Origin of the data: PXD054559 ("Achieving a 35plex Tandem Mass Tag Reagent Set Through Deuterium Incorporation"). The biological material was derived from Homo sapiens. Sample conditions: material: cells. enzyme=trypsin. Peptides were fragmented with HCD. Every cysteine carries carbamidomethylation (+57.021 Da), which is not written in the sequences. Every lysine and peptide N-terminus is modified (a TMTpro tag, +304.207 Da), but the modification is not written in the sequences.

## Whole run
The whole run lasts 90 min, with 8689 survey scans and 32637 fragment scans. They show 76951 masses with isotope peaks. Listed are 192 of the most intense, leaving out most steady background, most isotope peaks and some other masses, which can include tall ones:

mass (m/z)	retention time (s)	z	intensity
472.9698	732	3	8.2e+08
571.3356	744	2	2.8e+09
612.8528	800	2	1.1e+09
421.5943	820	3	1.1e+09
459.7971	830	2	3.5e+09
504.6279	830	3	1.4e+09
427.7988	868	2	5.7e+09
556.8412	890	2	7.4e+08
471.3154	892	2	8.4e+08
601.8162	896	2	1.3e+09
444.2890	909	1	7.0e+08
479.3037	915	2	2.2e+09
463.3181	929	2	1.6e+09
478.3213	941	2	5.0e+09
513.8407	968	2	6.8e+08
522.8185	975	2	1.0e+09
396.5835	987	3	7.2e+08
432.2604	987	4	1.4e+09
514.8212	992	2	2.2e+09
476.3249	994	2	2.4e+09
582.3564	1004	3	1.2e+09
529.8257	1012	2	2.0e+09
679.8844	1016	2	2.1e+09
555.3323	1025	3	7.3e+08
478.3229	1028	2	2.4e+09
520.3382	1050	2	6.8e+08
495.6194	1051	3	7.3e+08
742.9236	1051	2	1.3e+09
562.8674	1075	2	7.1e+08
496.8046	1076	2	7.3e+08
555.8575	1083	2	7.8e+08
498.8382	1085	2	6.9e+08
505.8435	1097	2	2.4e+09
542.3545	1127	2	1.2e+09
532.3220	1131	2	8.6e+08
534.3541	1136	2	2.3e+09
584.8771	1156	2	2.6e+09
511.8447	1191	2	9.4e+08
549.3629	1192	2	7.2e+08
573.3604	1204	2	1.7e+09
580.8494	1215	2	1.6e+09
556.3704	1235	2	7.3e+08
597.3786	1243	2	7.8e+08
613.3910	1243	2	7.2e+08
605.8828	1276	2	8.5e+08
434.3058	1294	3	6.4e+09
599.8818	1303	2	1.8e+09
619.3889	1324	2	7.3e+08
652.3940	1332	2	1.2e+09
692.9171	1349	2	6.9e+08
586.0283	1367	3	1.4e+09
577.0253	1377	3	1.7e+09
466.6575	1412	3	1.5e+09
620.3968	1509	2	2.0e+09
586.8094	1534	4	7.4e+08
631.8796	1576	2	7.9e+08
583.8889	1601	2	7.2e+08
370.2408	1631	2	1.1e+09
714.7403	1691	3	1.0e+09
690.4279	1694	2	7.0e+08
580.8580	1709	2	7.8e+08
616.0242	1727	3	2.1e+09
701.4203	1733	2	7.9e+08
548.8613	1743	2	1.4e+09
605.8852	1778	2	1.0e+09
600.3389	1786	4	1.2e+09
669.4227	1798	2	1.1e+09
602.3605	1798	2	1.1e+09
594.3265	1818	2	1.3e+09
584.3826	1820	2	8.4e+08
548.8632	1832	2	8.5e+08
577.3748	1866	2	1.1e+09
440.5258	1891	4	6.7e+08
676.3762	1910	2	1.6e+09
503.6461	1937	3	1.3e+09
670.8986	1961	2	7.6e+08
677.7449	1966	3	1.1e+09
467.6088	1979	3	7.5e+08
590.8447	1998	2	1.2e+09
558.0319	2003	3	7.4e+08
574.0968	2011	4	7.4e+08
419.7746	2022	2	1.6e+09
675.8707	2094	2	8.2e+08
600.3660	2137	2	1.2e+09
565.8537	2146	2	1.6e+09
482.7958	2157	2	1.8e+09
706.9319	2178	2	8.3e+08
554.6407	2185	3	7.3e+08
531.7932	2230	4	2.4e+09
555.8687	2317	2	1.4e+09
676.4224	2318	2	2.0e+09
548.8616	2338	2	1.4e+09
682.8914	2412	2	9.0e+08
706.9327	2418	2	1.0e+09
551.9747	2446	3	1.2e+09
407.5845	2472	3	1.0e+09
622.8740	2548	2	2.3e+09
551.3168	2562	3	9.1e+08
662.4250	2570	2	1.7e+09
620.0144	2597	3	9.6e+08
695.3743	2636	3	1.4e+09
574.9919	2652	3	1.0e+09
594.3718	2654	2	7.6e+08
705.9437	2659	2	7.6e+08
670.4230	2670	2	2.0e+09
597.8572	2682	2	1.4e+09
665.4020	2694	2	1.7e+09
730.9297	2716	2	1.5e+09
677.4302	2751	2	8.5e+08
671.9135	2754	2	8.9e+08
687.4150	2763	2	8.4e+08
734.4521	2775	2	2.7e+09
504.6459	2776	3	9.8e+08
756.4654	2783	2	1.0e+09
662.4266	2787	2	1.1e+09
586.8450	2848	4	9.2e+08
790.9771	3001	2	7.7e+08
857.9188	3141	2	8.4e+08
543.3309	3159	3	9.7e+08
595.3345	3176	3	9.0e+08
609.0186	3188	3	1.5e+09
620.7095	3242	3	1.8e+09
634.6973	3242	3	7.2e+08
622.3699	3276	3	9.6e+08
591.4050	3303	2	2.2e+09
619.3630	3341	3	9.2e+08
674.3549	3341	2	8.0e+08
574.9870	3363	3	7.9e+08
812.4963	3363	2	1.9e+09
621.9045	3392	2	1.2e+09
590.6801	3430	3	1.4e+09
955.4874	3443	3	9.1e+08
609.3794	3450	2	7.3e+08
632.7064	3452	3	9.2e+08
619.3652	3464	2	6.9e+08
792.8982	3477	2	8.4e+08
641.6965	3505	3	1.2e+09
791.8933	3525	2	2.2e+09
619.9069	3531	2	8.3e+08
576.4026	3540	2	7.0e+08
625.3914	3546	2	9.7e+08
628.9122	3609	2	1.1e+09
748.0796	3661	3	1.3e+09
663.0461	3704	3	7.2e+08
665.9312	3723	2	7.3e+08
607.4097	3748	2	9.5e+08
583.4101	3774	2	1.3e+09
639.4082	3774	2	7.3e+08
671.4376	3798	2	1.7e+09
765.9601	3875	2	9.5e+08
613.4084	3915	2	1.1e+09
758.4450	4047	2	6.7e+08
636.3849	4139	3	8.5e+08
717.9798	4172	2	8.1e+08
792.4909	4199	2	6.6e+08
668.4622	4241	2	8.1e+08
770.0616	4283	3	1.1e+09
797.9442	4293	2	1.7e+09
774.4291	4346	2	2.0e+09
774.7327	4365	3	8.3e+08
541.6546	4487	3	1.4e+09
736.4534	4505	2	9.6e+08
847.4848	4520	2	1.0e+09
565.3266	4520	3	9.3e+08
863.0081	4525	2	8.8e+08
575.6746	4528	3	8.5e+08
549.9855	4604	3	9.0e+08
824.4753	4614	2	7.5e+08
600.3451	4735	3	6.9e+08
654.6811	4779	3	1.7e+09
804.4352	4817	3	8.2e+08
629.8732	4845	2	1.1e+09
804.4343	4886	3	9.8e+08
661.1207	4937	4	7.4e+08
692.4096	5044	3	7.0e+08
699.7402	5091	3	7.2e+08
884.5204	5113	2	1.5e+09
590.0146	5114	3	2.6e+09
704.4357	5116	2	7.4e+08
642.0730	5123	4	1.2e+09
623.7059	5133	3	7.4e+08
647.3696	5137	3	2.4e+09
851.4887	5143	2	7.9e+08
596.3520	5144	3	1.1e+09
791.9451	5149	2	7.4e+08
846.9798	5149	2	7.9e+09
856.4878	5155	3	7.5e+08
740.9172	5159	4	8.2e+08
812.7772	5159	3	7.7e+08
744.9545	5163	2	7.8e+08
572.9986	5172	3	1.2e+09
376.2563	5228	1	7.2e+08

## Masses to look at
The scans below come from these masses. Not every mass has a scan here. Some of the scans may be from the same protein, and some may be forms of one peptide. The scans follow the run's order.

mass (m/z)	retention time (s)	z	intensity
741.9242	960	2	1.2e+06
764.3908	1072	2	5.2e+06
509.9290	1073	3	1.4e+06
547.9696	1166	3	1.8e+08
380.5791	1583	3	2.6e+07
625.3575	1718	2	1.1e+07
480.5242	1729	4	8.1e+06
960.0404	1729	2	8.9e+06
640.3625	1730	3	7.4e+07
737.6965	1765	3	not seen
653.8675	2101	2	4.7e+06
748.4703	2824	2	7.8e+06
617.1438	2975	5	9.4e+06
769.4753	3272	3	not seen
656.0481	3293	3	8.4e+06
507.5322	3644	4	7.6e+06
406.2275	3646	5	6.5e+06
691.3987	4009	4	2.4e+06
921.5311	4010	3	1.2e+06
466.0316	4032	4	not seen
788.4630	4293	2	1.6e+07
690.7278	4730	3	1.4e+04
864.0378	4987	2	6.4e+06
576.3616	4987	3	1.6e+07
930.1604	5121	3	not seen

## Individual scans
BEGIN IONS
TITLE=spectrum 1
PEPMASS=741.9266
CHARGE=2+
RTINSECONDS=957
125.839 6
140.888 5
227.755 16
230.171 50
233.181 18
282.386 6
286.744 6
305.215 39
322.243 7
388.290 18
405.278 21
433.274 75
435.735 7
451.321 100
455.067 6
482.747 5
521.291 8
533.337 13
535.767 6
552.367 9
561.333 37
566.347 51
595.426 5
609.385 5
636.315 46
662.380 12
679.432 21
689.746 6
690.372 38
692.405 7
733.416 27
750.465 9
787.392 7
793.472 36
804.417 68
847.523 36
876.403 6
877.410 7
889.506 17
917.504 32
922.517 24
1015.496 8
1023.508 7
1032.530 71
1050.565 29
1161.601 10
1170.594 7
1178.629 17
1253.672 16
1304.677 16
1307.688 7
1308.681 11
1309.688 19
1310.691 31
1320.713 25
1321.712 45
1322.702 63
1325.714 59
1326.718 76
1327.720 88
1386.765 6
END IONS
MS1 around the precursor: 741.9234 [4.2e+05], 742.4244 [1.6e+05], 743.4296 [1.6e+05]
Interpreted peaks:
305.22  tag ion
405.28  a1
433.27  b1
451.32  y1
533.34  a2
561.33  b2
566.35  y2
662.38  a3
679.43  y3
690.37  b3
733.42  precursor-NH3^2+
787.39  b4-NH3
793.47  y4
804.42  b4
889.51  a5
917.50  b5
922.52  y5
1015.50  b6-NH3
1032.53  b6
Candidates:
1. QQENIDK | 99%
From: Protein diaphanous homolog 2 (DIAPH2, O60879)

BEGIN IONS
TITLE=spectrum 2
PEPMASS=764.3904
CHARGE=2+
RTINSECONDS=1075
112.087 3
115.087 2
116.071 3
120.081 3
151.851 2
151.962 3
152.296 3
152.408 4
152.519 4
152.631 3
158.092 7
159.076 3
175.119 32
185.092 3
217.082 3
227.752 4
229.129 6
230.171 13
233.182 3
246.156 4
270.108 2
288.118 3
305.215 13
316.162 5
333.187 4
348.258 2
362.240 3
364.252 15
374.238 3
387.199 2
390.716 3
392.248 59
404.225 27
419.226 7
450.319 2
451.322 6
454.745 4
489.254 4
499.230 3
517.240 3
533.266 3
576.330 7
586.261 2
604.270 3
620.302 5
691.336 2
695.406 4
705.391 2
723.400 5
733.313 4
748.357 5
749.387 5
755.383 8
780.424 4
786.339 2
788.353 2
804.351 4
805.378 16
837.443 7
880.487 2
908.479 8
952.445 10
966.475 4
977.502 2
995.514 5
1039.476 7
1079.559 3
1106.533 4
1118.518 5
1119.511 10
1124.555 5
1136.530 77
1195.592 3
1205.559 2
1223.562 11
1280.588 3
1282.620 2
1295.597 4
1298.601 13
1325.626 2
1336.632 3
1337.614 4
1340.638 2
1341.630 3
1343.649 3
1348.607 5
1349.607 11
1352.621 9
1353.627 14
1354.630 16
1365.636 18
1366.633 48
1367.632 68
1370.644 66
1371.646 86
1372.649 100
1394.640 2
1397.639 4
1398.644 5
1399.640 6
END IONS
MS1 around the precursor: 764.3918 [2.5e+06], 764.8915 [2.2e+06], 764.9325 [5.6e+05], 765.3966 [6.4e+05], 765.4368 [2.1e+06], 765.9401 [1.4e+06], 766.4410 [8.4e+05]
Interpreted peaks:
112.09  imm R-NH3
120.08  imm F
158.09  y1-NH3
175.12  y1
229.13  y2-NH3
246.16  y2
270.11  ASE-H2O internal
288.12  ASE internal
305.22  tag ion
316.16  y3-NH3
333.19  y3
364.25  a1
387.20  y4-NH3
392.25  b1
404.23  y4
517.24  PSFGGA internal
533.27  y5
576.33  b3
620.30  y6
691.34  y7
695.41  a4
705.39  b4-H2O
723.40  b4
748.36  y8
755.38  precursor-H2O^2+
780.42  b5
788.35  y9-NH3
805.38  y9
837.44  b6
880.49  a7
908.48  b7
952.45  y10
977.50  b8-H2O
995.51  b8
1039.48  y11
1106.53  b9-H2O
1118.52  y12-H2O
1119.51  y12-NH3
1124.56  b9
1136.53  y12
1195.59  b10
1282.62  b11
Candidates:
1. SPSFGGASEASAR | 99%
From: Trafficking protein particle complex subunit 12 (TRAPPC12, Q8WVT3)

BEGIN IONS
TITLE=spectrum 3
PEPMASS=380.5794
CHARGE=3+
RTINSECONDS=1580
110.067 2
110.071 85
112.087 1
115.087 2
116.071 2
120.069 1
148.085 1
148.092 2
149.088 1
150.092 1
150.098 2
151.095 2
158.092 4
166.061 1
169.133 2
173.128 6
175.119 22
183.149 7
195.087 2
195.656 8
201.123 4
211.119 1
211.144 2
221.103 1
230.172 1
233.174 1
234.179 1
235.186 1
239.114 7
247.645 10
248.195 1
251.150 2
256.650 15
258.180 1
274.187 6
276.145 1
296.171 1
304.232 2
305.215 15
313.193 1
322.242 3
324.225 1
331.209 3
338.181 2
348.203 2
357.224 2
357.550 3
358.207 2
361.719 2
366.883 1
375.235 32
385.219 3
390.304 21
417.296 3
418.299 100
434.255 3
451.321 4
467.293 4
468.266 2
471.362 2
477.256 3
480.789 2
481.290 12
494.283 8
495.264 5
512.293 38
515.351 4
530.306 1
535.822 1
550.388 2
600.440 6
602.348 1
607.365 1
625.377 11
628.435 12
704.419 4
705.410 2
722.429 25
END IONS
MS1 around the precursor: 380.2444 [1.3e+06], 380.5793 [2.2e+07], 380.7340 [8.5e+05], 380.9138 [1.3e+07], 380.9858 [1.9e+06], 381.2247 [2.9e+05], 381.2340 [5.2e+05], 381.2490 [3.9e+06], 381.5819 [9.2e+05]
Interpreted peaks:
110.07  imm H
112.09  imm R-NH3
158.09  y1-NH3
173.13  TV-CO internal
175.12  y1
183.15  PL-CO internal
201.12  TV internal
211.12  HT-CO internal
211.14  PL internal
221.10  HT-H2O internal
239.11  HT internal
247.65  y4-H2O^2+
251.15  LH internal
256.65  y4^2+
274.19  y2
305.22  tag ion
313.19  y5^2+
338.18  HTV internal
348.20  PLH internal
357.22  y3-H2O
358.21  y3-NH3
361.72  y6^2+
375.24  y3
390.30  a1
418.30  b1
494.28  y4-H2O
495.26  y4-NH3
512.29  y4
515.35  b2
600.44  a3
607.37  y5-H2O
625.38  y5
628.44  b3
704.42  y6-H2O
705.41  y6-NH3
722.43  y6
Candidates:
1. IPLHTVR | 99%
From: Serine/threonine-protein phosphatase 2A 56 kDa regulatory subunit epsilon isoform (PPP2R5E, Q16537) (or a close relative)

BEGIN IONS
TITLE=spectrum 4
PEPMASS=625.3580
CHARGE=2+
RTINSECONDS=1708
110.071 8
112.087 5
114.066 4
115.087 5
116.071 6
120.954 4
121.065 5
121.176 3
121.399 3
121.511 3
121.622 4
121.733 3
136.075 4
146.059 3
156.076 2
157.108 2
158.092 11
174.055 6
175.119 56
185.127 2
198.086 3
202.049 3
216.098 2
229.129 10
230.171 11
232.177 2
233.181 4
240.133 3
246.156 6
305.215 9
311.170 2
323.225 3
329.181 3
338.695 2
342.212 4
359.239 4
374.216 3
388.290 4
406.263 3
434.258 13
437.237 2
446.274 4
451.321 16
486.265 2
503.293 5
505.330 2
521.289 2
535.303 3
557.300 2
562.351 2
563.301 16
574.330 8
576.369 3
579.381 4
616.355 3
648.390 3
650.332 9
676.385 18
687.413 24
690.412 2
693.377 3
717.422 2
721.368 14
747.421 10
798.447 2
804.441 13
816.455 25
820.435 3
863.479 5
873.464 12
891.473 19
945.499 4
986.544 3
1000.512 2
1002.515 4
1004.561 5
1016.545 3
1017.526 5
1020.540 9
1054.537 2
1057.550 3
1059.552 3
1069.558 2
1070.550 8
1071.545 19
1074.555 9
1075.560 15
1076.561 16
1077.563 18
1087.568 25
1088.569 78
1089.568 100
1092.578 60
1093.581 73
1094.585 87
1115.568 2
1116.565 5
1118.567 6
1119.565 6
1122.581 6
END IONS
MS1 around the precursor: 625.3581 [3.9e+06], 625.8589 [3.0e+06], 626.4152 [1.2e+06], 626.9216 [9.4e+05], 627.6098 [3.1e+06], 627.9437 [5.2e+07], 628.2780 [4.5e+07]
Interpreted peaks:
112.09  imm R-NH3
157.11  y1-H2O
158.09  y1-NH3
175.12  y1
198.09  AGS-H2O internal
216.10  AGS internal
229.13  y2-NH3
246.16  y2
305.22  tag ion
329.18  LAGS internal
342.21  y3-NH3
359.24  y3
406.26  a1
434.26  b1
446.27  y4
486.27  y5-NH3
503.29  y5
535.30  a2
557.30  y6-NH3
563.30  b2
574.33  y6
616.36  precursor-H2O^2+
648.39  a3
676.39  b3
687.41  y7
747.42  b4
798.45  y8-H2O
804.44  b5
816.46  y8
863.48  a6
873.46  b6-H2O
891.47  b6
986.54  b7-H2O
1004.56  b7
Candidates:
1. EELAGSLAR | 99%
From: Sharpin (SHARPIN, Q9H0F6)

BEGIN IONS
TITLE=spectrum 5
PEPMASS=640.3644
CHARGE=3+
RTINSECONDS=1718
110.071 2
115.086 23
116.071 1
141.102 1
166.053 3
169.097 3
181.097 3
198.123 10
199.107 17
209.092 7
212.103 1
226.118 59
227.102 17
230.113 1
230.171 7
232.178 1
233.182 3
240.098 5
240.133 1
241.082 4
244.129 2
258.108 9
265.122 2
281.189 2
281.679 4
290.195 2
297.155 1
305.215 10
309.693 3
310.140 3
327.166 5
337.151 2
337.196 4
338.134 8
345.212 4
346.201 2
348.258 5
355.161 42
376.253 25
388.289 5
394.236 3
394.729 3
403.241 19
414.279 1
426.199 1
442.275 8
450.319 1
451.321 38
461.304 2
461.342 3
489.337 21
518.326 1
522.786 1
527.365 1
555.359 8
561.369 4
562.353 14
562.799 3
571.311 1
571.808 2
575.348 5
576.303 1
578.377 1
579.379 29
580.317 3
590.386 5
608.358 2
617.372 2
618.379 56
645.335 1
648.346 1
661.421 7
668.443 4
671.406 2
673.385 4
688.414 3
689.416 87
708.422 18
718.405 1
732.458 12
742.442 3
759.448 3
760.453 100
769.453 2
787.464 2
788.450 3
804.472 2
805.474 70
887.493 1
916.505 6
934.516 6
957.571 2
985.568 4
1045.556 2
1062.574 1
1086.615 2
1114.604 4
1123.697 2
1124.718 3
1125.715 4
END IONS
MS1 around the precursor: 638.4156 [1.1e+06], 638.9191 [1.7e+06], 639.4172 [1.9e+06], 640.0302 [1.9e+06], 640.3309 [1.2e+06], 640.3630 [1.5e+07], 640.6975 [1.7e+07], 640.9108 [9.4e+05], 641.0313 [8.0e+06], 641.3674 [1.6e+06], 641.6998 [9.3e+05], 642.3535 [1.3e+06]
Interpreted peaks:
141.10  AP-CO internal
169.10  AP internal
198.12  PQ-CO internal
199.11  EP-CO internal
209.09  EP-H2O internal
226.12  PQ internal
227.10  EP internal
230.11  QE-CO internal
240.10  QE-H2O internal
240.13  AAP internal
258.11  QE internal
281.68  y2-NH3^2+
290.20  y2^2+
297.16  APQ internal
305.22  tag ion
337.15  PQE-H2O internal
346.20  y3-NH3^2+
348.26  a1
355.16  PQE internal
376.25  b1
394.24  y4-H2O^2+
394.73  y4-NH3^2+
403.24  y4^2+
426.20  APQE internal
451.32  y1
461.34  a2
489.34  b2
522.79  y6-H2O^2+
561.37  y2-H2O
562.35  y2-NH3
571.31  y7-H2O^2+
571.81  y7-NH3^2+
579.38  y2
580.32  y7^2+
590.39  a3
618.38  b3
661.42  a4
671.41  b4-H2O
689.42  b4
708.42  y3
732.46  a5
742.44  b5-H2O
760.45  b5
787.46  y4-H2O
788.45  y4-NH3
805.47  y4
916.51  y5-H2O
934.52  y5
957.57  a7
985.57  b7
1045.56  y6-NH3
1062.57  y6
1086.62  a8
1114.60  b8
Candidates:
1. AIEAAPQEPEQK | 99%
From: FLYWCH family member 2 (FLYWCH2, Q96CP2)

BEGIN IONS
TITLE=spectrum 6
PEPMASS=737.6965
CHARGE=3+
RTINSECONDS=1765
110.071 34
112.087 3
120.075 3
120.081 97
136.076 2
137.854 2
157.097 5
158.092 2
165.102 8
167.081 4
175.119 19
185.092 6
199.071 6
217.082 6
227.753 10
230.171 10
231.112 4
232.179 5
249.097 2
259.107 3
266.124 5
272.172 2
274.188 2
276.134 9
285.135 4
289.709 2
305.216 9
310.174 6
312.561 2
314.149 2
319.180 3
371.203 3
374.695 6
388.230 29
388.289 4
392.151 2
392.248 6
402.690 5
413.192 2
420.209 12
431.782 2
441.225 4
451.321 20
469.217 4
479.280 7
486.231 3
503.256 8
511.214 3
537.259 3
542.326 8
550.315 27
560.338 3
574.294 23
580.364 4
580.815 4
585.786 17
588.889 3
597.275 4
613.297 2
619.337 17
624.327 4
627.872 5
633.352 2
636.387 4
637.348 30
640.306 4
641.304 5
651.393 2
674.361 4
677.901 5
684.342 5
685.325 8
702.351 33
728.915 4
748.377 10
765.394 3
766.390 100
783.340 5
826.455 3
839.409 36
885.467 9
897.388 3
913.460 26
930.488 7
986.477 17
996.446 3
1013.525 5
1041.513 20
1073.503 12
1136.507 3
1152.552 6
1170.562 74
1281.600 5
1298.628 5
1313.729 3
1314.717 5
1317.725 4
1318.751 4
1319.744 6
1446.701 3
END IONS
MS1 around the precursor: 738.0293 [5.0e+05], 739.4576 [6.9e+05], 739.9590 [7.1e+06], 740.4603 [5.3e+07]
Interpreted peaks:
110.07  imm H
112.09  imm R-NH3
120.08  imm F
157.10  PS-CO internal
158.09  y1-NH3
167.08  PS-H2O internal
175.12  y1
185.09  PS internal
199.07  SE-H2O internal
217.08  SE internal
266.12  HQ internal
274.19  y2
276.13  FQ internal
285.14  FH internal
305.22  tag ion
371.20  y3-NH3
388.23  y3
392.25  b1
413.19  FHQ internal
420.21  y7^2+
469.22  PSFH internal
479.28  b2
486.23  y4-NH3
503.26  y4
537.26  y9^2+
550.32  b3
574.29  y5
585.79  y10^2+
597.28  PSFHQ internal
619.34  b4-H2O
637.35  b4
641.30  y11-NH3^2+
684.34  y6-H2O
685.33  y6-NH3
702.35  y6
748.38  b5-H2O
766.39  b5
839.41  y7
885.47  a6
913.46  b6
986.48  y8
1013.53  a7
1041.51  b7
1073.50  y9
1152.55  y10-H2O
1170.56  y10
1281.60  y11-NH3
1298.63  y11
Candidates:
1. SSASEFQPSFHQADNVR | 99%
From: CREB-regulated transcription coactivator 3 (CRTC3, Q6UUV7)

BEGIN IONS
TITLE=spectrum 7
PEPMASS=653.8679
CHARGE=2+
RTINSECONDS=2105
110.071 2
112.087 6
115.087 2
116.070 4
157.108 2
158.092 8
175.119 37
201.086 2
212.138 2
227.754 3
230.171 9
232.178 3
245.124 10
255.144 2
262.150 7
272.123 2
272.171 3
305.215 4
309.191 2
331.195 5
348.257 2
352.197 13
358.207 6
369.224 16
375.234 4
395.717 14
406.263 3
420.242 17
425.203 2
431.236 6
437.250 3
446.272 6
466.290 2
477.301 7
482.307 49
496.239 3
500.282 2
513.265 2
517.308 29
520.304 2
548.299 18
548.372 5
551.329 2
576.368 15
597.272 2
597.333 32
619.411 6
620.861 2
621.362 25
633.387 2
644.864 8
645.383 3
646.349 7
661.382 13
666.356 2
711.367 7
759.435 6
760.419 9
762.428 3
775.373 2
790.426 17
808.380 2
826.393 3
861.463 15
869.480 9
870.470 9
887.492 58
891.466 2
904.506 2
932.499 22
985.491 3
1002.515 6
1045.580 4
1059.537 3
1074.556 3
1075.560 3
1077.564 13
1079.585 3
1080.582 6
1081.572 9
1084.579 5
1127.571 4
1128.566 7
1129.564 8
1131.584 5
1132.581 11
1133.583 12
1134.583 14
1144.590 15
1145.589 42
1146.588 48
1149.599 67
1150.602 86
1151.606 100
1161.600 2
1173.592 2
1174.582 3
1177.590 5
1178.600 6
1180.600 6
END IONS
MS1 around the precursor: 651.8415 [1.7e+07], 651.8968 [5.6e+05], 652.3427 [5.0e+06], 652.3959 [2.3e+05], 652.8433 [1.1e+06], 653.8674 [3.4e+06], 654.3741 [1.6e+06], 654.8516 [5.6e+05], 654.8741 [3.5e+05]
Interpreted peaks:
112.09  imm R-NH3
157.11  y1-H2O
158.09  y1-NH3
175.12  y1
245.12  y2-NH3
262.15  y2
272.12  EAA internal
305.22  tag ion
358.21  y3-NH3
375.23  y3
420.24  b1
446.27  y4
500.28  y5-NH3
517.31  y5
520.30  a2
548.30  b2
633.39  a3
644.86  precursor-H2O^2+
646.35  y6
661.38  b3
759.44  y7
762.43  a4
790.43  b4
861.46  b5
869.48  y8-H2O
870.47  y8-NH3
887.49  y8
904.51  a6
932.50  b6
1045.58  b7
Candidates:
1. DQIEAALSR | 99%
From: M-phase phosphoprotein 9 (MPHOSPH9, Q99550)

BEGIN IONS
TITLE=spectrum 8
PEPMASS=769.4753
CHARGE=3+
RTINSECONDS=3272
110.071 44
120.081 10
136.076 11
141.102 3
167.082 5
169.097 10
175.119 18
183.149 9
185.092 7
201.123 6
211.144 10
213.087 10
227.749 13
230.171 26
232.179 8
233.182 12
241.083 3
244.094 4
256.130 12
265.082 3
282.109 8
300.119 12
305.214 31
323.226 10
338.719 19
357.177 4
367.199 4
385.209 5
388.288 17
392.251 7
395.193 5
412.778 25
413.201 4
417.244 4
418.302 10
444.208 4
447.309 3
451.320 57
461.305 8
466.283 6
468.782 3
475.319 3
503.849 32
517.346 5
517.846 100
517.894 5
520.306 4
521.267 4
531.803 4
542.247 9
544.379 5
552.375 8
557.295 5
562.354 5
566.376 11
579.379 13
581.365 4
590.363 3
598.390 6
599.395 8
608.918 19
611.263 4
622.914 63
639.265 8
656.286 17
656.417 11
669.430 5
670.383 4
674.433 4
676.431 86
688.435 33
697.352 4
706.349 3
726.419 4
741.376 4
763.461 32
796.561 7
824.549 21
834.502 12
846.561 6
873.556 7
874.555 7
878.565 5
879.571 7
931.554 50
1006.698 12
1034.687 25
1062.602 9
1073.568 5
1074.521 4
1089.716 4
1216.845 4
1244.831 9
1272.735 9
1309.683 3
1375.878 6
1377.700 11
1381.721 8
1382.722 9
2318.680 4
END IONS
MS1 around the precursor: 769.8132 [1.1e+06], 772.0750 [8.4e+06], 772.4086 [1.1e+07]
Interpreted peaks:
141.10  PA-CO internal
167.08  SP-H2O internal
169.10  PA internal
183.15  PI-CO internal
185.09  SP internal
211.14  PI internal
256.13  PAS internal
305.21  tag ion
338.72  y3^2+
392.25  b1
412.78  b2^2+
451.32  y1
461.31  b3^2+
466.28  y6^2+
517.85  b4^2+
531.80  y7^2+
562.35  y2-NH3
566.38  b5^2+
579.38  y2
622.91  b6^2+
676.43  y3
688.44  b7^2+
763.46  y4
796.56  a2
824.55  b2
834.50  y5
931.55  y6
1006.70  a4
1034.69  b4
1062.60  y7
1244.83  b6
1272.74  y9
1375.88  b7
Candidates:
1. SKPIPIMPASPQK | 99%
From: Dynamin-1-like protein (DNM1L, O00429)

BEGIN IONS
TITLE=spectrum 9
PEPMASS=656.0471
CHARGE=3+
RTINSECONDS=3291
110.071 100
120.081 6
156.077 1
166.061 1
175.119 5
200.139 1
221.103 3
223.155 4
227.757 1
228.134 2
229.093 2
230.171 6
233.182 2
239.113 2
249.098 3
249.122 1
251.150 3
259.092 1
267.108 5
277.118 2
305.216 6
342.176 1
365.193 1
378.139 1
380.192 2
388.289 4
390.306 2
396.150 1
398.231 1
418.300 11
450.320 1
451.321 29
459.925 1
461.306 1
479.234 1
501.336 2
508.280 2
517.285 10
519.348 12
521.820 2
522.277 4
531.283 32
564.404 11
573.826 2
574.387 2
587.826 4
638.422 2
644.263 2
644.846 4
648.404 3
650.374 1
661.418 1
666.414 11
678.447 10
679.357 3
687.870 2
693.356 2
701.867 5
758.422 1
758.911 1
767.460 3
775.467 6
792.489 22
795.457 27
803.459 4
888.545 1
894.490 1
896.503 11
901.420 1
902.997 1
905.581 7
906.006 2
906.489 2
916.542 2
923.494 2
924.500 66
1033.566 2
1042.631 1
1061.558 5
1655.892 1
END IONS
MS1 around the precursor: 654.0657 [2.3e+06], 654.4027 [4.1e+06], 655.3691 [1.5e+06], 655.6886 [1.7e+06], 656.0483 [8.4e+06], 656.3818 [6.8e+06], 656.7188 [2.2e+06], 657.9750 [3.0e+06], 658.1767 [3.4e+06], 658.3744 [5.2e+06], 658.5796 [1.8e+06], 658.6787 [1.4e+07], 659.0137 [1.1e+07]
Interpreted peaks:
110.07  imm H
120.08  imm F
200.14  IN-CO internal
223.16  HI-CO internal
228.13  IN internal
229.09  NN internal
239.11  EH-CO internal
249.10  EH-H2O internal
249.12  TF internal
251.15  HI internal
259.09  EE internal
267.11  EH internal
277.12  FE internal
305.22  tag ion
342.18  INN internal
365.19  HIN internal
378.14  EEH-H2O internal
380.19  EHI internal
390.31  a1
396.15  EEH internal
418.30  b1
451.32  y1
479.23  HINN internal
501.34  b2-H2O
519.35  b2
521.82  y6^2+
522.28  b6-H2O^2+
531.28  b6^2+
564.40  y2
587.83  b7^2+
638.42  a3
644.85  b8^2+
648.40  b3-H2O
650.37  precursor-NH3^3+
661.42  y3-NH3
666.41  b3
678.45  y3
693.36  b9-NH3^2+
701.87  b9^2+
767.46  a4
775.47  y4-NH3
792.49  y4
795.46  b4
888.55  y5-NH3
896.50  a5
905.58  y5
906.49  b5-H2O
924.50  b5
1033.57  a6
1042.63  y6
1061.56  b6
Candidates:
1. LTFEEHINNIK | 99%
From: Protein diaphanous homolog 2 (DIAPH2, O60879)

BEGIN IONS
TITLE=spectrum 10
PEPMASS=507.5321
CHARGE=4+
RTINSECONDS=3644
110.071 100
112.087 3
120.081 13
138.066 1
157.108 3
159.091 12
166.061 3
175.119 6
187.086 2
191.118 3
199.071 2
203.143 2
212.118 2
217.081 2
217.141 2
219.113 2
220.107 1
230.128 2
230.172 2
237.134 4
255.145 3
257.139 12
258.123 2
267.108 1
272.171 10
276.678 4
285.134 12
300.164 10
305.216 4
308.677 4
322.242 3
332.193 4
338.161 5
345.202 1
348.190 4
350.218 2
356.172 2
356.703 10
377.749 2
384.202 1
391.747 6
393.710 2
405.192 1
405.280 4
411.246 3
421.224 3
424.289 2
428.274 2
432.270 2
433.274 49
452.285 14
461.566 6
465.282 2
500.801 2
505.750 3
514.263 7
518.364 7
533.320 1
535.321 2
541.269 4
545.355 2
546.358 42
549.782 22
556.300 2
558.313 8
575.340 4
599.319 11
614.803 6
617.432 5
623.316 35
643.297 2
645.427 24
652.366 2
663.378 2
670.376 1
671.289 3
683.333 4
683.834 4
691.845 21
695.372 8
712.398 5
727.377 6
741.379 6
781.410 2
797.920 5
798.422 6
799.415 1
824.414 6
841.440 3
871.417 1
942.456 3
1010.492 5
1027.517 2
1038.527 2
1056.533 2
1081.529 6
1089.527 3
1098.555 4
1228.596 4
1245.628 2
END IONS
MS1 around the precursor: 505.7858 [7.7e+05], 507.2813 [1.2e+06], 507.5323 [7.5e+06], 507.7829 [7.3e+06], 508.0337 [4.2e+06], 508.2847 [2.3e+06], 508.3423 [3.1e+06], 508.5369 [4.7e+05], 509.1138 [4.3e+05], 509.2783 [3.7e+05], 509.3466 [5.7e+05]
Interpreted peaks:
110.07  imm H
112.09  imm R-NH3
120.08  imm F
157.11  y1-H2O
159.09  imm W
175.12  y1
191.12  FA-CO internal
219.11  FA internal
230.13  AW-CO internal
237.13  VH internal
255.15  y2-NH3
257.14  HF-CO internal
258.12  AW internal
267.11  EH internal
272.17  y2
285.13  HF internal
305.22  tag ion
348.19  y5-NH3^2+
350.22  LVH internal
356.17  HFA internal
356.70  y5^2+
384.20  VHF internal
391.75  b4^2+
405.19  FAW internal
405.28  a1
411.25  y3-NH3
421.22  y6^2+
428.27  y3
433.27  b1
461.57  y10^3+
465.28  b5^2+
500.80  b6^2+
505.75  y7-NH3^2+
514.26  y7^2+
518.36  a2
541.27  y8-NH3^2+
546.36  b2
549.78  y8^2+
558.31  y4-NH3
575.34  y4
614.80  y9-NH3^2+
617.43  a3
623.32  y9^2+
645.43  b3
683.33  y10-NH3^2+
683.83  y10-NH3^2+ isotope
691.85  y10^2+
695.37  y5-NH3
712.40  y5
741.38  y11^2+
797.92  y12^2+
798.42  y12^2+ isotope
824.41  y6-NH3
841.44  y6
1010.49  y7-NH3
1027.52  y7
1081.53  y8-NH3
1098.56  y8
1228.60  y9-NH3
1245.63  y9
Candidates:
1. QLVHFAWEHFRPR | 99%
From: Opioid growth factor receptor (OGFR, Q9NZT2)

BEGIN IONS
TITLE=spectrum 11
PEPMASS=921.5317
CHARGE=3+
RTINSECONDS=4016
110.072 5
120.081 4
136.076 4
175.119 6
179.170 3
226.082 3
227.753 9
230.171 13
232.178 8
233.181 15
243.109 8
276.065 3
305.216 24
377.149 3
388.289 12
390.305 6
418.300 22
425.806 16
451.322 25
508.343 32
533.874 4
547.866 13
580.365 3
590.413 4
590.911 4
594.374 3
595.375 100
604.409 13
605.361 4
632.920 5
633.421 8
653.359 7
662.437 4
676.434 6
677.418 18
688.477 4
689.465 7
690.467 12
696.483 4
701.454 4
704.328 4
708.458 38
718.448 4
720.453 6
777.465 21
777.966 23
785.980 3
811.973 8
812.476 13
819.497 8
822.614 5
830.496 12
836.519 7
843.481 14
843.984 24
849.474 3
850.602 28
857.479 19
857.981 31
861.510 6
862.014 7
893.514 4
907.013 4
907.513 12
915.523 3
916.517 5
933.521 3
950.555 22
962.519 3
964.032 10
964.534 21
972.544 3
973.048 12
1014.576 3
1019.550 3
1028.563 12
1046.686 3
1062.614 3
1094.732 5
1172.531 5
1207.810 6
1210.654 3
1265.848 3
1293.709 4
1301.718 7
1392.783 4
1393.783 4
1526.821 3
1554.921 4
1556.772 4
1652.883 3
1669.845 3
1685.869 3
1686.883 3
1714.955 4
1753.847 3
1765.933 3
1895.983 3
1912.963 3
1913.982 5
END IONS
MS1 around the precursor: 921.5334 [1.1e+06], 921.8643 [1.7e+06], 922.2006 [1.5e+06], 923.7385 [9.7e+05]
Interpreted peaks:
120.08  imm F
243.11  NQ internal
276.07  DC internal
305.22  tag ion
390.31  a1
418.30  b1
425.81  b2^2+
451.32  y1
508.34  y2
547.87  b4^2+
595.38  y3
604.41  b5^2+
632.92  b6^2+
676.43  b7^2+
708.46  y4
777.47  b9^2+
777.97  b9^2+ isotope
819.50  y5-NH3
822.61  a2
836.52  y5
850.60  b2
857.48  b10^2+
857.98  b10^2+ isotope
907.01  b11^2+
915.52  precursor-H2O^3+
950.56  y6
964.03  b12^2+
964.53  b12^2+ isotope
1019.55  b13-NH3^2+
1094.73  b4
1207.81  b5
Candidates:
1. LKPFLGSSDCVNQISGK | 99%
From: Oxysterol-binding protein-related protein 8 (OSBPL8, Q9BZF1)

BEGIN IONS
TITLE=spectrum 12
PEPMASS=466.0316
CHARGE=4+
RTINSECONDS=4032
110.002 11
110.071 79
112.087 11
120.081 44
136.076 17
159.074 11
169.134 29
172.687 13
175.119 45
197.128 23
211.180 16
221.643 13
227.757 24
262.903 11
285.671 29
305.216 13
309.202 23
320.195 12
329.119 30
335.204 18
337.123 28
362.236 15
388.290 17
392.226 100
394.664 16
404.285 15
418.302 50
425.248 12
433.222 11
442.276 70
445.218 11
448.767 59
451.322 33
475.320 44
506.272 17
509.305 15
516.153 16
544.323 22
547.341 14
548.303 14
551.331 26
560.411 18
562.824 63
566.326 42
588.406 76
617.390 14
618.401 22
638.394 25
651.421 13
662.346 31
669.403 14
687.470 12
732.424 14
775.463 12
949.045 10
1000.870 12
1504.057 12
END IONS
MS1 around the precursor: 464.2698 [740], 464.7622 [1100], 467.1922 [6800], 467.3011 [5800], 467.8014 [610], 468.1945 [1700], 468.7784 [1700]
Interpreted peaks:
110.07  imm H
112.09  imm R-NH3
175.12  y1
221.64  y4^2+
285.67  b3^2+
305.22  tag ion
335.20  b4^2+
362.24  b1
392.23  b5^2+
425.25  y4-NH3
442.28  y4
448.77  b6^2+
562.82  b8^2+
638.39  y6
669.40  b4
Candidates:
1. GHAVNLLDVPVPVAR | 99%
From: Dynamin-1-like protein (DNM1L, O00429)

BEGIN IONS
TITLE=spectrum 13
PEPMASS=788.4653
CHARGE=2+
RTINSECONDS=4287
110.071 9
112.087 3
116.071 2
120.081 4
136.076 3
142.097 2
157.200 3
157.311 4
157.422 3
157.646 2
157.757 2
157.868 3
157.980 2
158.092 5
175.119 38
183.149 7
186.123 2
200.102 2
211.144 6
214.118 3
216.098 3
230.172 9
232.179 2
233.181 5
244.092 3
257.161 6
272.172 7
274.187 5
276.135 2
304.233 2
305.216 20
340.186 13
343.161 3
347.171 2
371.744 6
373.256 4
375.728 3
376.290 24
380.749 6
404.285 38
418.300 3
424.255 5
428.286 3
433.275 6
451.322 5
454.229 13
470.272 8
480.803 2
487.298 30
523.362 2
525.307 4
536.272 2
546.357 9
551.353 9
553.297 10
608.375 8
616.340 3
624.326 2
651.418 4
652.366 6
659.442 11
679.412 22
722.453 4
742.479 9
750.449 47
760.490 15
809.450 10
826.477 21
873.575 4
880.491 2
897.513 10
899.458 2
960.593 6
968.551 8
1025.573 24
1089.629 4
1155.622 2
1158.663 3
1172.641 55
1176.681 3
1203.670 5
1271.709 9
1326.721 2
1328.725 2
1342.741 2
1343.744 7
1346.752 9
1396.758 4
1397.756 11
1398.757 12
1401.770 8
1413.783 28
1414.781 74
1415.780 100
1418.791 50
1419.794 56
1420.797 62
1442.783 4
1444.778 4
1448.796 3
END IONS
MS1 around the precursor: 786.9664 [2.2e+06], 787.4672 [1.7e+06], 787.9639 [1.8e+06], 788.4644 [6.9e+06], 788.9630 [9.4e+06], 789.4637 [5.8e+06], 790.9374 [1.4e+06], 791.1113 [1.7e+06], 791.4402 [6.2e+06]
Interpreted peaks:
112.09  imm R-NH3
120.08  imm F
158.09  y1-NH3
175.12  y1
200.10  GAA internal
257.16  y2-NH3
274.19  y2
276.14  FGA internal
305.22  tag ion
340.19  PLE internal
343.16  ENV internal
347.17  FGAA internal
373.26  y3
376.29  a1
404.29  b1
454.23  PLEN internal
470.27  y4-NH3
487.30  y4
523.36  a2
551.35  b2
553.30  PLENV internal
608.38  b3
616.34  y5
651.42  a4
652.37  PLENVV internal
679.41  b4
722.45  a5
750.45  b5
809.45  y7-NH3
826.48  y7
880.49  y8-NH3
897.51  y8
960.59  b7
968.55  y9
1025.57  y10
1089.63  b8
1155.62  y11-NH3
1172.64  y11
1203.67  b9
Candidates:
1. VFGAAPLENVVR | 99%
From: Nuclear respiratory factor 1 (NRF1, Q16656)

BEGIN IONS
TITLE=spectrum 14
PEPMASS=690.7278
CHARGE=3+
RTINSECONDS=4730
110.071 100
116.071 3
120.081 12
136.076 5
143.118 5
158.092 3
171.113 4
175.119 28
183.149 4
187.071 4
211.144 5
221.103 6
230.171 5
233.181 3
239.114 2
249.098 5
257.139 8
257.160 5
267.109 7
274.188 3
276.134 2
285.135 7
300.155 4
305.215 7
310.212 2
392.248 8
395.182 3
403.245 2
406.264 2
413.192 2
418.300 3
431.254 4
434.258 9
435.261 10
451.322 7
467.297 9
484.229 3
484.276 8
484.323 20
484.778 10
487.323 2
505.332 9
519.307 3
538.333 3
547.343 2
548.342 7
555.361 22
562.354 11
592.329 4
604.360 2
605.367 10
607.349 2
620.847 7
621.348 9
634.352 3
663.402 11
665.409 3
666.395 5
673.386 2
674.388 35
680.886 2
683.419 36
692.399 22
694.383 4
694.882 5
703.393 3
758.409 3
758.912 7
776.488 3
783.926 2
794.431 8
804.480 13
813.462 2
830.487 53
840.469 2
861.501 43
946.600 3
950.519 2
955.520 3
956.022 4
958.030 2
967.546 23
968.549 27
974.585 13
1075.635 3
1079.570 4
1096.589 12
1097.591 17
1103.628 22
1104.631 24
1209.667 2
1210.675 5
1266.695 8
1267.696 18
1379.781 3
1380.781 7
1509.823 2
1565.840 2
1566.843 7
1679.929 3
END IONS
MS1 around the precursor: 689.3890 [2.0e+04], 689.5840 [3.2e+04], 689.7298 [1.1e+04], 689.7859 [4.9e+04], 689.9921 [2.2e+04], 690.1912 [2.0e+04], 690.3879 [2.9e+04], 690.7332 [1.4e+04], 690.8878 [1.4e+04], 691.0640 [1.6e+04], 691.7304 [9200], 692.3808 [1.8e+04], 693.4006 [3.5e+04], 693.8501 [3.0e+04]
Interpreted peaks:
110.07  imm H
120.08  imm F
143.12  LG-CO internal
158.09  y1-NH3
171.11  LG internal
175.12  y1
183.15  PL-CO internal
187.07  GE internal
211.14  PL internal
239.11  EH-CO internal
249.10  EH-H2O internal
257.14  HF-CO internal
257.16  y2-NH3
267.11  EH internal
274.19  y2
276.13  FQ internal
285.14  HF internal
300.16  LGE internal
305.22  tag ion
310.21  PLV internal
392.25  b1
413.19  HFQ internal
467.30  y4-NH3
484.23  HFQA internal
484.28  y8^2+
484.32  y4
484.78  y8^2+ isotope
487.32  b2-H2O
505.33  b2
538.33  y5-NH3
555.36  y5
562.35  b3
620.85  b9^2+
621.35  b9^2+ isotope
666.40  y6-NH3
673.39  b4-H2O
683.42  y6
694.38  b10^2+
694.88  b10^2+ isotope
758.41  b11^2+
776.49  a5
804.48  b5
813.46  y7-NH3
830.49  y7
861.50  b6
950.52  y8-NH3
967.55  y8
968.55  y8 isotope
974.59  b7
1075.64  a8
1079.57  y9-NH3
1096.59  y9
1103.63  b8
1104.63  b8 isotope
1209.67  y10
1266.70  y11
1379.78  y12
1565.84  y14
Candidates:
1. SLGELGLEHFQAPLVR | 99%
From: Opioid growth factor receptor (OGFR, Q9NZT2)

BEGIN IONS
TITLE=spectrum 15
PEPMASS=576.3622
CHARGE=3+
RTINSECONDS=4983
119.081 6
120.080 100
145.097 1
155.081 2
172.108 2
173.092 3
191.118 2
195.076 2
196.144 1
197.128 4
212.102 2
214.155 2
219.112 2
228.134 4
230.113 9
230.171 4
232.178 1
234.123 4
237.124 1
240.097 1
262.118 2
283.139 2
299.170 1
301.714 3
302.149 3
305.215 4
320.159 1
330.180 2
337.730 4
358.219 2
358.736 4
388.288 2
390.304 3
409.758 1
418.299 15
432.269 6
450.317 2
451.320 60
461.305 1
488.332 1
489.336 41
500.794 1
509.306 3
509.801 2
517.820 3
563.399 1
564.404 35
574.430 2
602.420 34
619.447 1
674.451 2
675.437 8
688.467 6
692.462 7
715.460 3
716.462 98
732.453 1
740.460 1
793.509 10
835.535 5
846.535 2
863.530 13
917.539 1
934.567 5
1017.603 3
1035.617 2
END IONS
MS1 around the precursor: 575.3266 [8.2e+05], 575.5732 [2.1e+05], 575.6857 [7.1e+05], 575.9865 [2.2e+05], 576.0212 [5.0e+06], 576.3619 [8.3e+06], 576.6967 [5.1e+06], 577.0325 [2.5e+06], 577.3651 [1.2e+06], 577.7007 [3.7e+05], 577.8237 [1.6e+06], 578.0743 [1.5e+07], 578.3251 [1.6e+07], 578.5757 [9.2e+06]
Interpreted peaks:
120.08  imm F
145.10  AT-CO internal
155.08  AT-H2O internal
173.09  AT internal
191.12  FA-CO internal
212.10  TQ-H2O internal
219.11  FA internal
228.13  LN internal
230.11  TQ internal
234.12  NF-CO internal
262.12  NF internal
299.17  ALN internal
302.15  FAT-H2O internal
305.22  tag ion
320.16  FAT internal
390.30  a1
418.30  b1
451.32  y1
489.34  b2
564.40  y2
574.43  a3
602.42  b3
674.45  y3-H2O
675.44  y3-NH3
688.47  a4
692.46  y3
716.46  b4
793.51  y4
835.54  a5
846.54  y5-H2O
863.53  b5
917.54  b6-NH3
934.57  b6
1017.60  b7-H2O
1035.62  b7
Candidates:
1. LALNFATQIK | 99%
From: Protein diaphanous homolog 2 (DIAPH2, O60879)

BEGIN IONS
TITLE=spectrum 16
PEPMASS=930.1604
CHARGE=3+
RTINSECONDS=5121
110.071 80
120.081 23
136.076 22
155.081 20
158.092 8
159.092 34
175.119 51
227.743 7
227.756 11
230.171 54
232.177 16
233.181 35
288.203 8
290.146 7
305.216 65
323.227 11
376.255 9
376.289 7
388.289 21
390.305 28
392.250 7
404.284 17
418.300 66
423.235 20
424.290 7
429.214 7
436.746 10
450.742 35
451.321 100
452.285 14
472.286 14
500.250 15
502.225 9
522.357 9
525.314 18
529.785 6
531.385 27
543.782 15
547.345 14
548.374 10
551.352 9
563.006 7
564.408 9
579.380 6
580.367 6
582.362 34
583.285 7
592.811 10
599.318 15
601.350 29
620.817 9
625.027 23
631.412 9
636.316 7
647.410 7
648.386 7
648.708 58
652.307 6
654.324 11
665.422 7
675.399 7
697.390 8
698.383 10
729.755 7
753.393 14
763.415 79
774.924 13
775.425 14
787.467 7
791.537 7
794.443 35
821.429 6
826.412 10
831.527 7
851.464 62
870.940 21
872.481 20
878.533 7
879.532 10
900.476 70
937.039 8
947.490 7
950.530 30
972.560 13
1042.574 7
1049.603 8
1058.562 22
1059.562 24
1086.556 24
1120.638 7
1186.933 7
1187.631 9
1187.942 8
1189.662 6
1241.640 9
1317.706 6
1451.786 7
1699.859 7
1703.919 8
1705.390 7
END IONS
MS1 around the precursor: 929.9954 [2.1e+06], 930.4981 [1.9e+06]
Interpreted peaks:
110.07  imm H
120.08  imm F
155.08  PG internal
159.09  imm W
305.22  tag ion
390.31  a1
418.30  b1
429.21  PPSF internal
450.74  b5^2+
451.32  y1
500.25  PPSFA internal
543.78  b6^2+
547.35  b2
582.36  y2
583.29  PGPPSF internal
599.32  PPSFAV internal
620.82  b8^2+
648.39  b3
697.39  y3
763.42  b4
774.92  y12^2+
775.43  y12^2+ isotope
794.44  y4
851.46  y5
872.48  a5
900.48  b5
950.53  y6
1049.60  y7
1058.56  a6
1059.56  a6 isotope
1086.56  b6
1120.64  y8
1451.79  y11
Candidates:
1. IETDHWPGPPSFAVVGPDMK | 99%
From: Actin-binding LIM protein 1 (ABLIM1, O14639)

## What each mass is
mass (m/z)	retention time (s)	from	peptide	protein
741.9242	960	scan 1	QQENIDK	DIAPH2
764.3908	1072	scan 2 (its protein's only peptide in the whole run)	SPSFGGASEASAR	TRAPPC12 (rests on one peptide)
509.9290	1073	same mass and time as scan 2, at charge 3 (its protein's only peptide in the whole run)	SPSFGGASEASAR	TRAPPC12 (rests on one peptide)
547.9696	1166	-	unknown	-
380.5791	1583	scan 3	IPLHTVR	PPP2R5E (or a close relative)
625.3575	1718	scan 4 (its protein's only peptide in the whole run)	EELAGSLAR	SHARPIN (rests on one peptide)
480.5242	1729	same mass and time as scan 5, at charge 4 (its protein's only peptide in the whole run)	AIEAAPQEPEQK	FLYWCH2 (rests on one peptide)
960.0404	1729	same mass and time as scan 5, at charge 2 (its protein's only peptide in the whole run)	AIEAAPQEPEQK	FLYWCH2 (rests on one peptide)
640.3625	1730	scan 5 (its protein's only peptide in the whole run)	AIEAAPQEPEQK	FLYWCH2 (rests on one peptide)
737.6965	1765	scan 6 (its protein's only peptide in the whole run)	SSASEFQPSFHQADNVR	CRTC3 (rests on one peptide)
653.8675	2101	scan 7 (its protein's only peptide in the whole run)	DQIEAALSR	MPHOSPH9 (rests on one peptide)
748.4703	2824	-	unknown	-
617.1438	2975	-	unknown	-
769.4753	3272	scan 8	SKPIPIMPASPQK	DNM1L
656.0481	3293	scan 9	LTFEEHINNIK	DIAPH2
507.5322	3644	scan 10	QLVHFAWEHFRPR	OGFR
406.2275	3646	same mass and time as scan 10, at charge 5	QLVHFAWEHFRPR	OGFR
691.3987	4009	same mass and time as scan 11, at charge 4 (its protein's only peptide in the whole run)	LKPFLGSSDCVNQISGK	OSBPL8 (rests on one peptide)
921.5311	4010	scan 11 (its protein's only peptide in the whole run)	LKPFLGSSDCVNQISGK	OSBPL8 (rests on one peptide)
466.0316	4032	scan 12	GHAVNLLDVPVPVAR	DNM1L
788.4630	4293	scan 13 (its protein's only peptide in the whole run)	VFGAAPLENVVR	NRF1 (rests on one peptide)
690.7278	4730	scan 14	SLGELGLEHFQAPLVR	OGFR
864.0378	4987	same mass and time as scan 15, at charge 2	LALNFATQIK	DIAPH2
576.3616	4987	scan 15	LALNFATQIK	DIAPH2
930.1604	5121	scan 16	IETDHWPGPPSFAVVGPDMK	ABLIM1

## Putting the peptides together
- Scans 1, 9 and 15: 3 peptides of Protein diaphanous homolog 2 (DIAPH2, O60879). These scans cover residues 221-227, 674-683 and 801-811 of its 1101 residues.
- Scans 8 and 12: 2 peptides of Dynamin-1-like protein (DNM1L, O00429). These scans cover residues 607-634 of its 736 residues.
- Scans 10 and 14: 2 peptides of Opioid growth factor receptor (OGFR, Q9NZT2). These scans cover residues 219-234 and 269-281 of its 677 residues.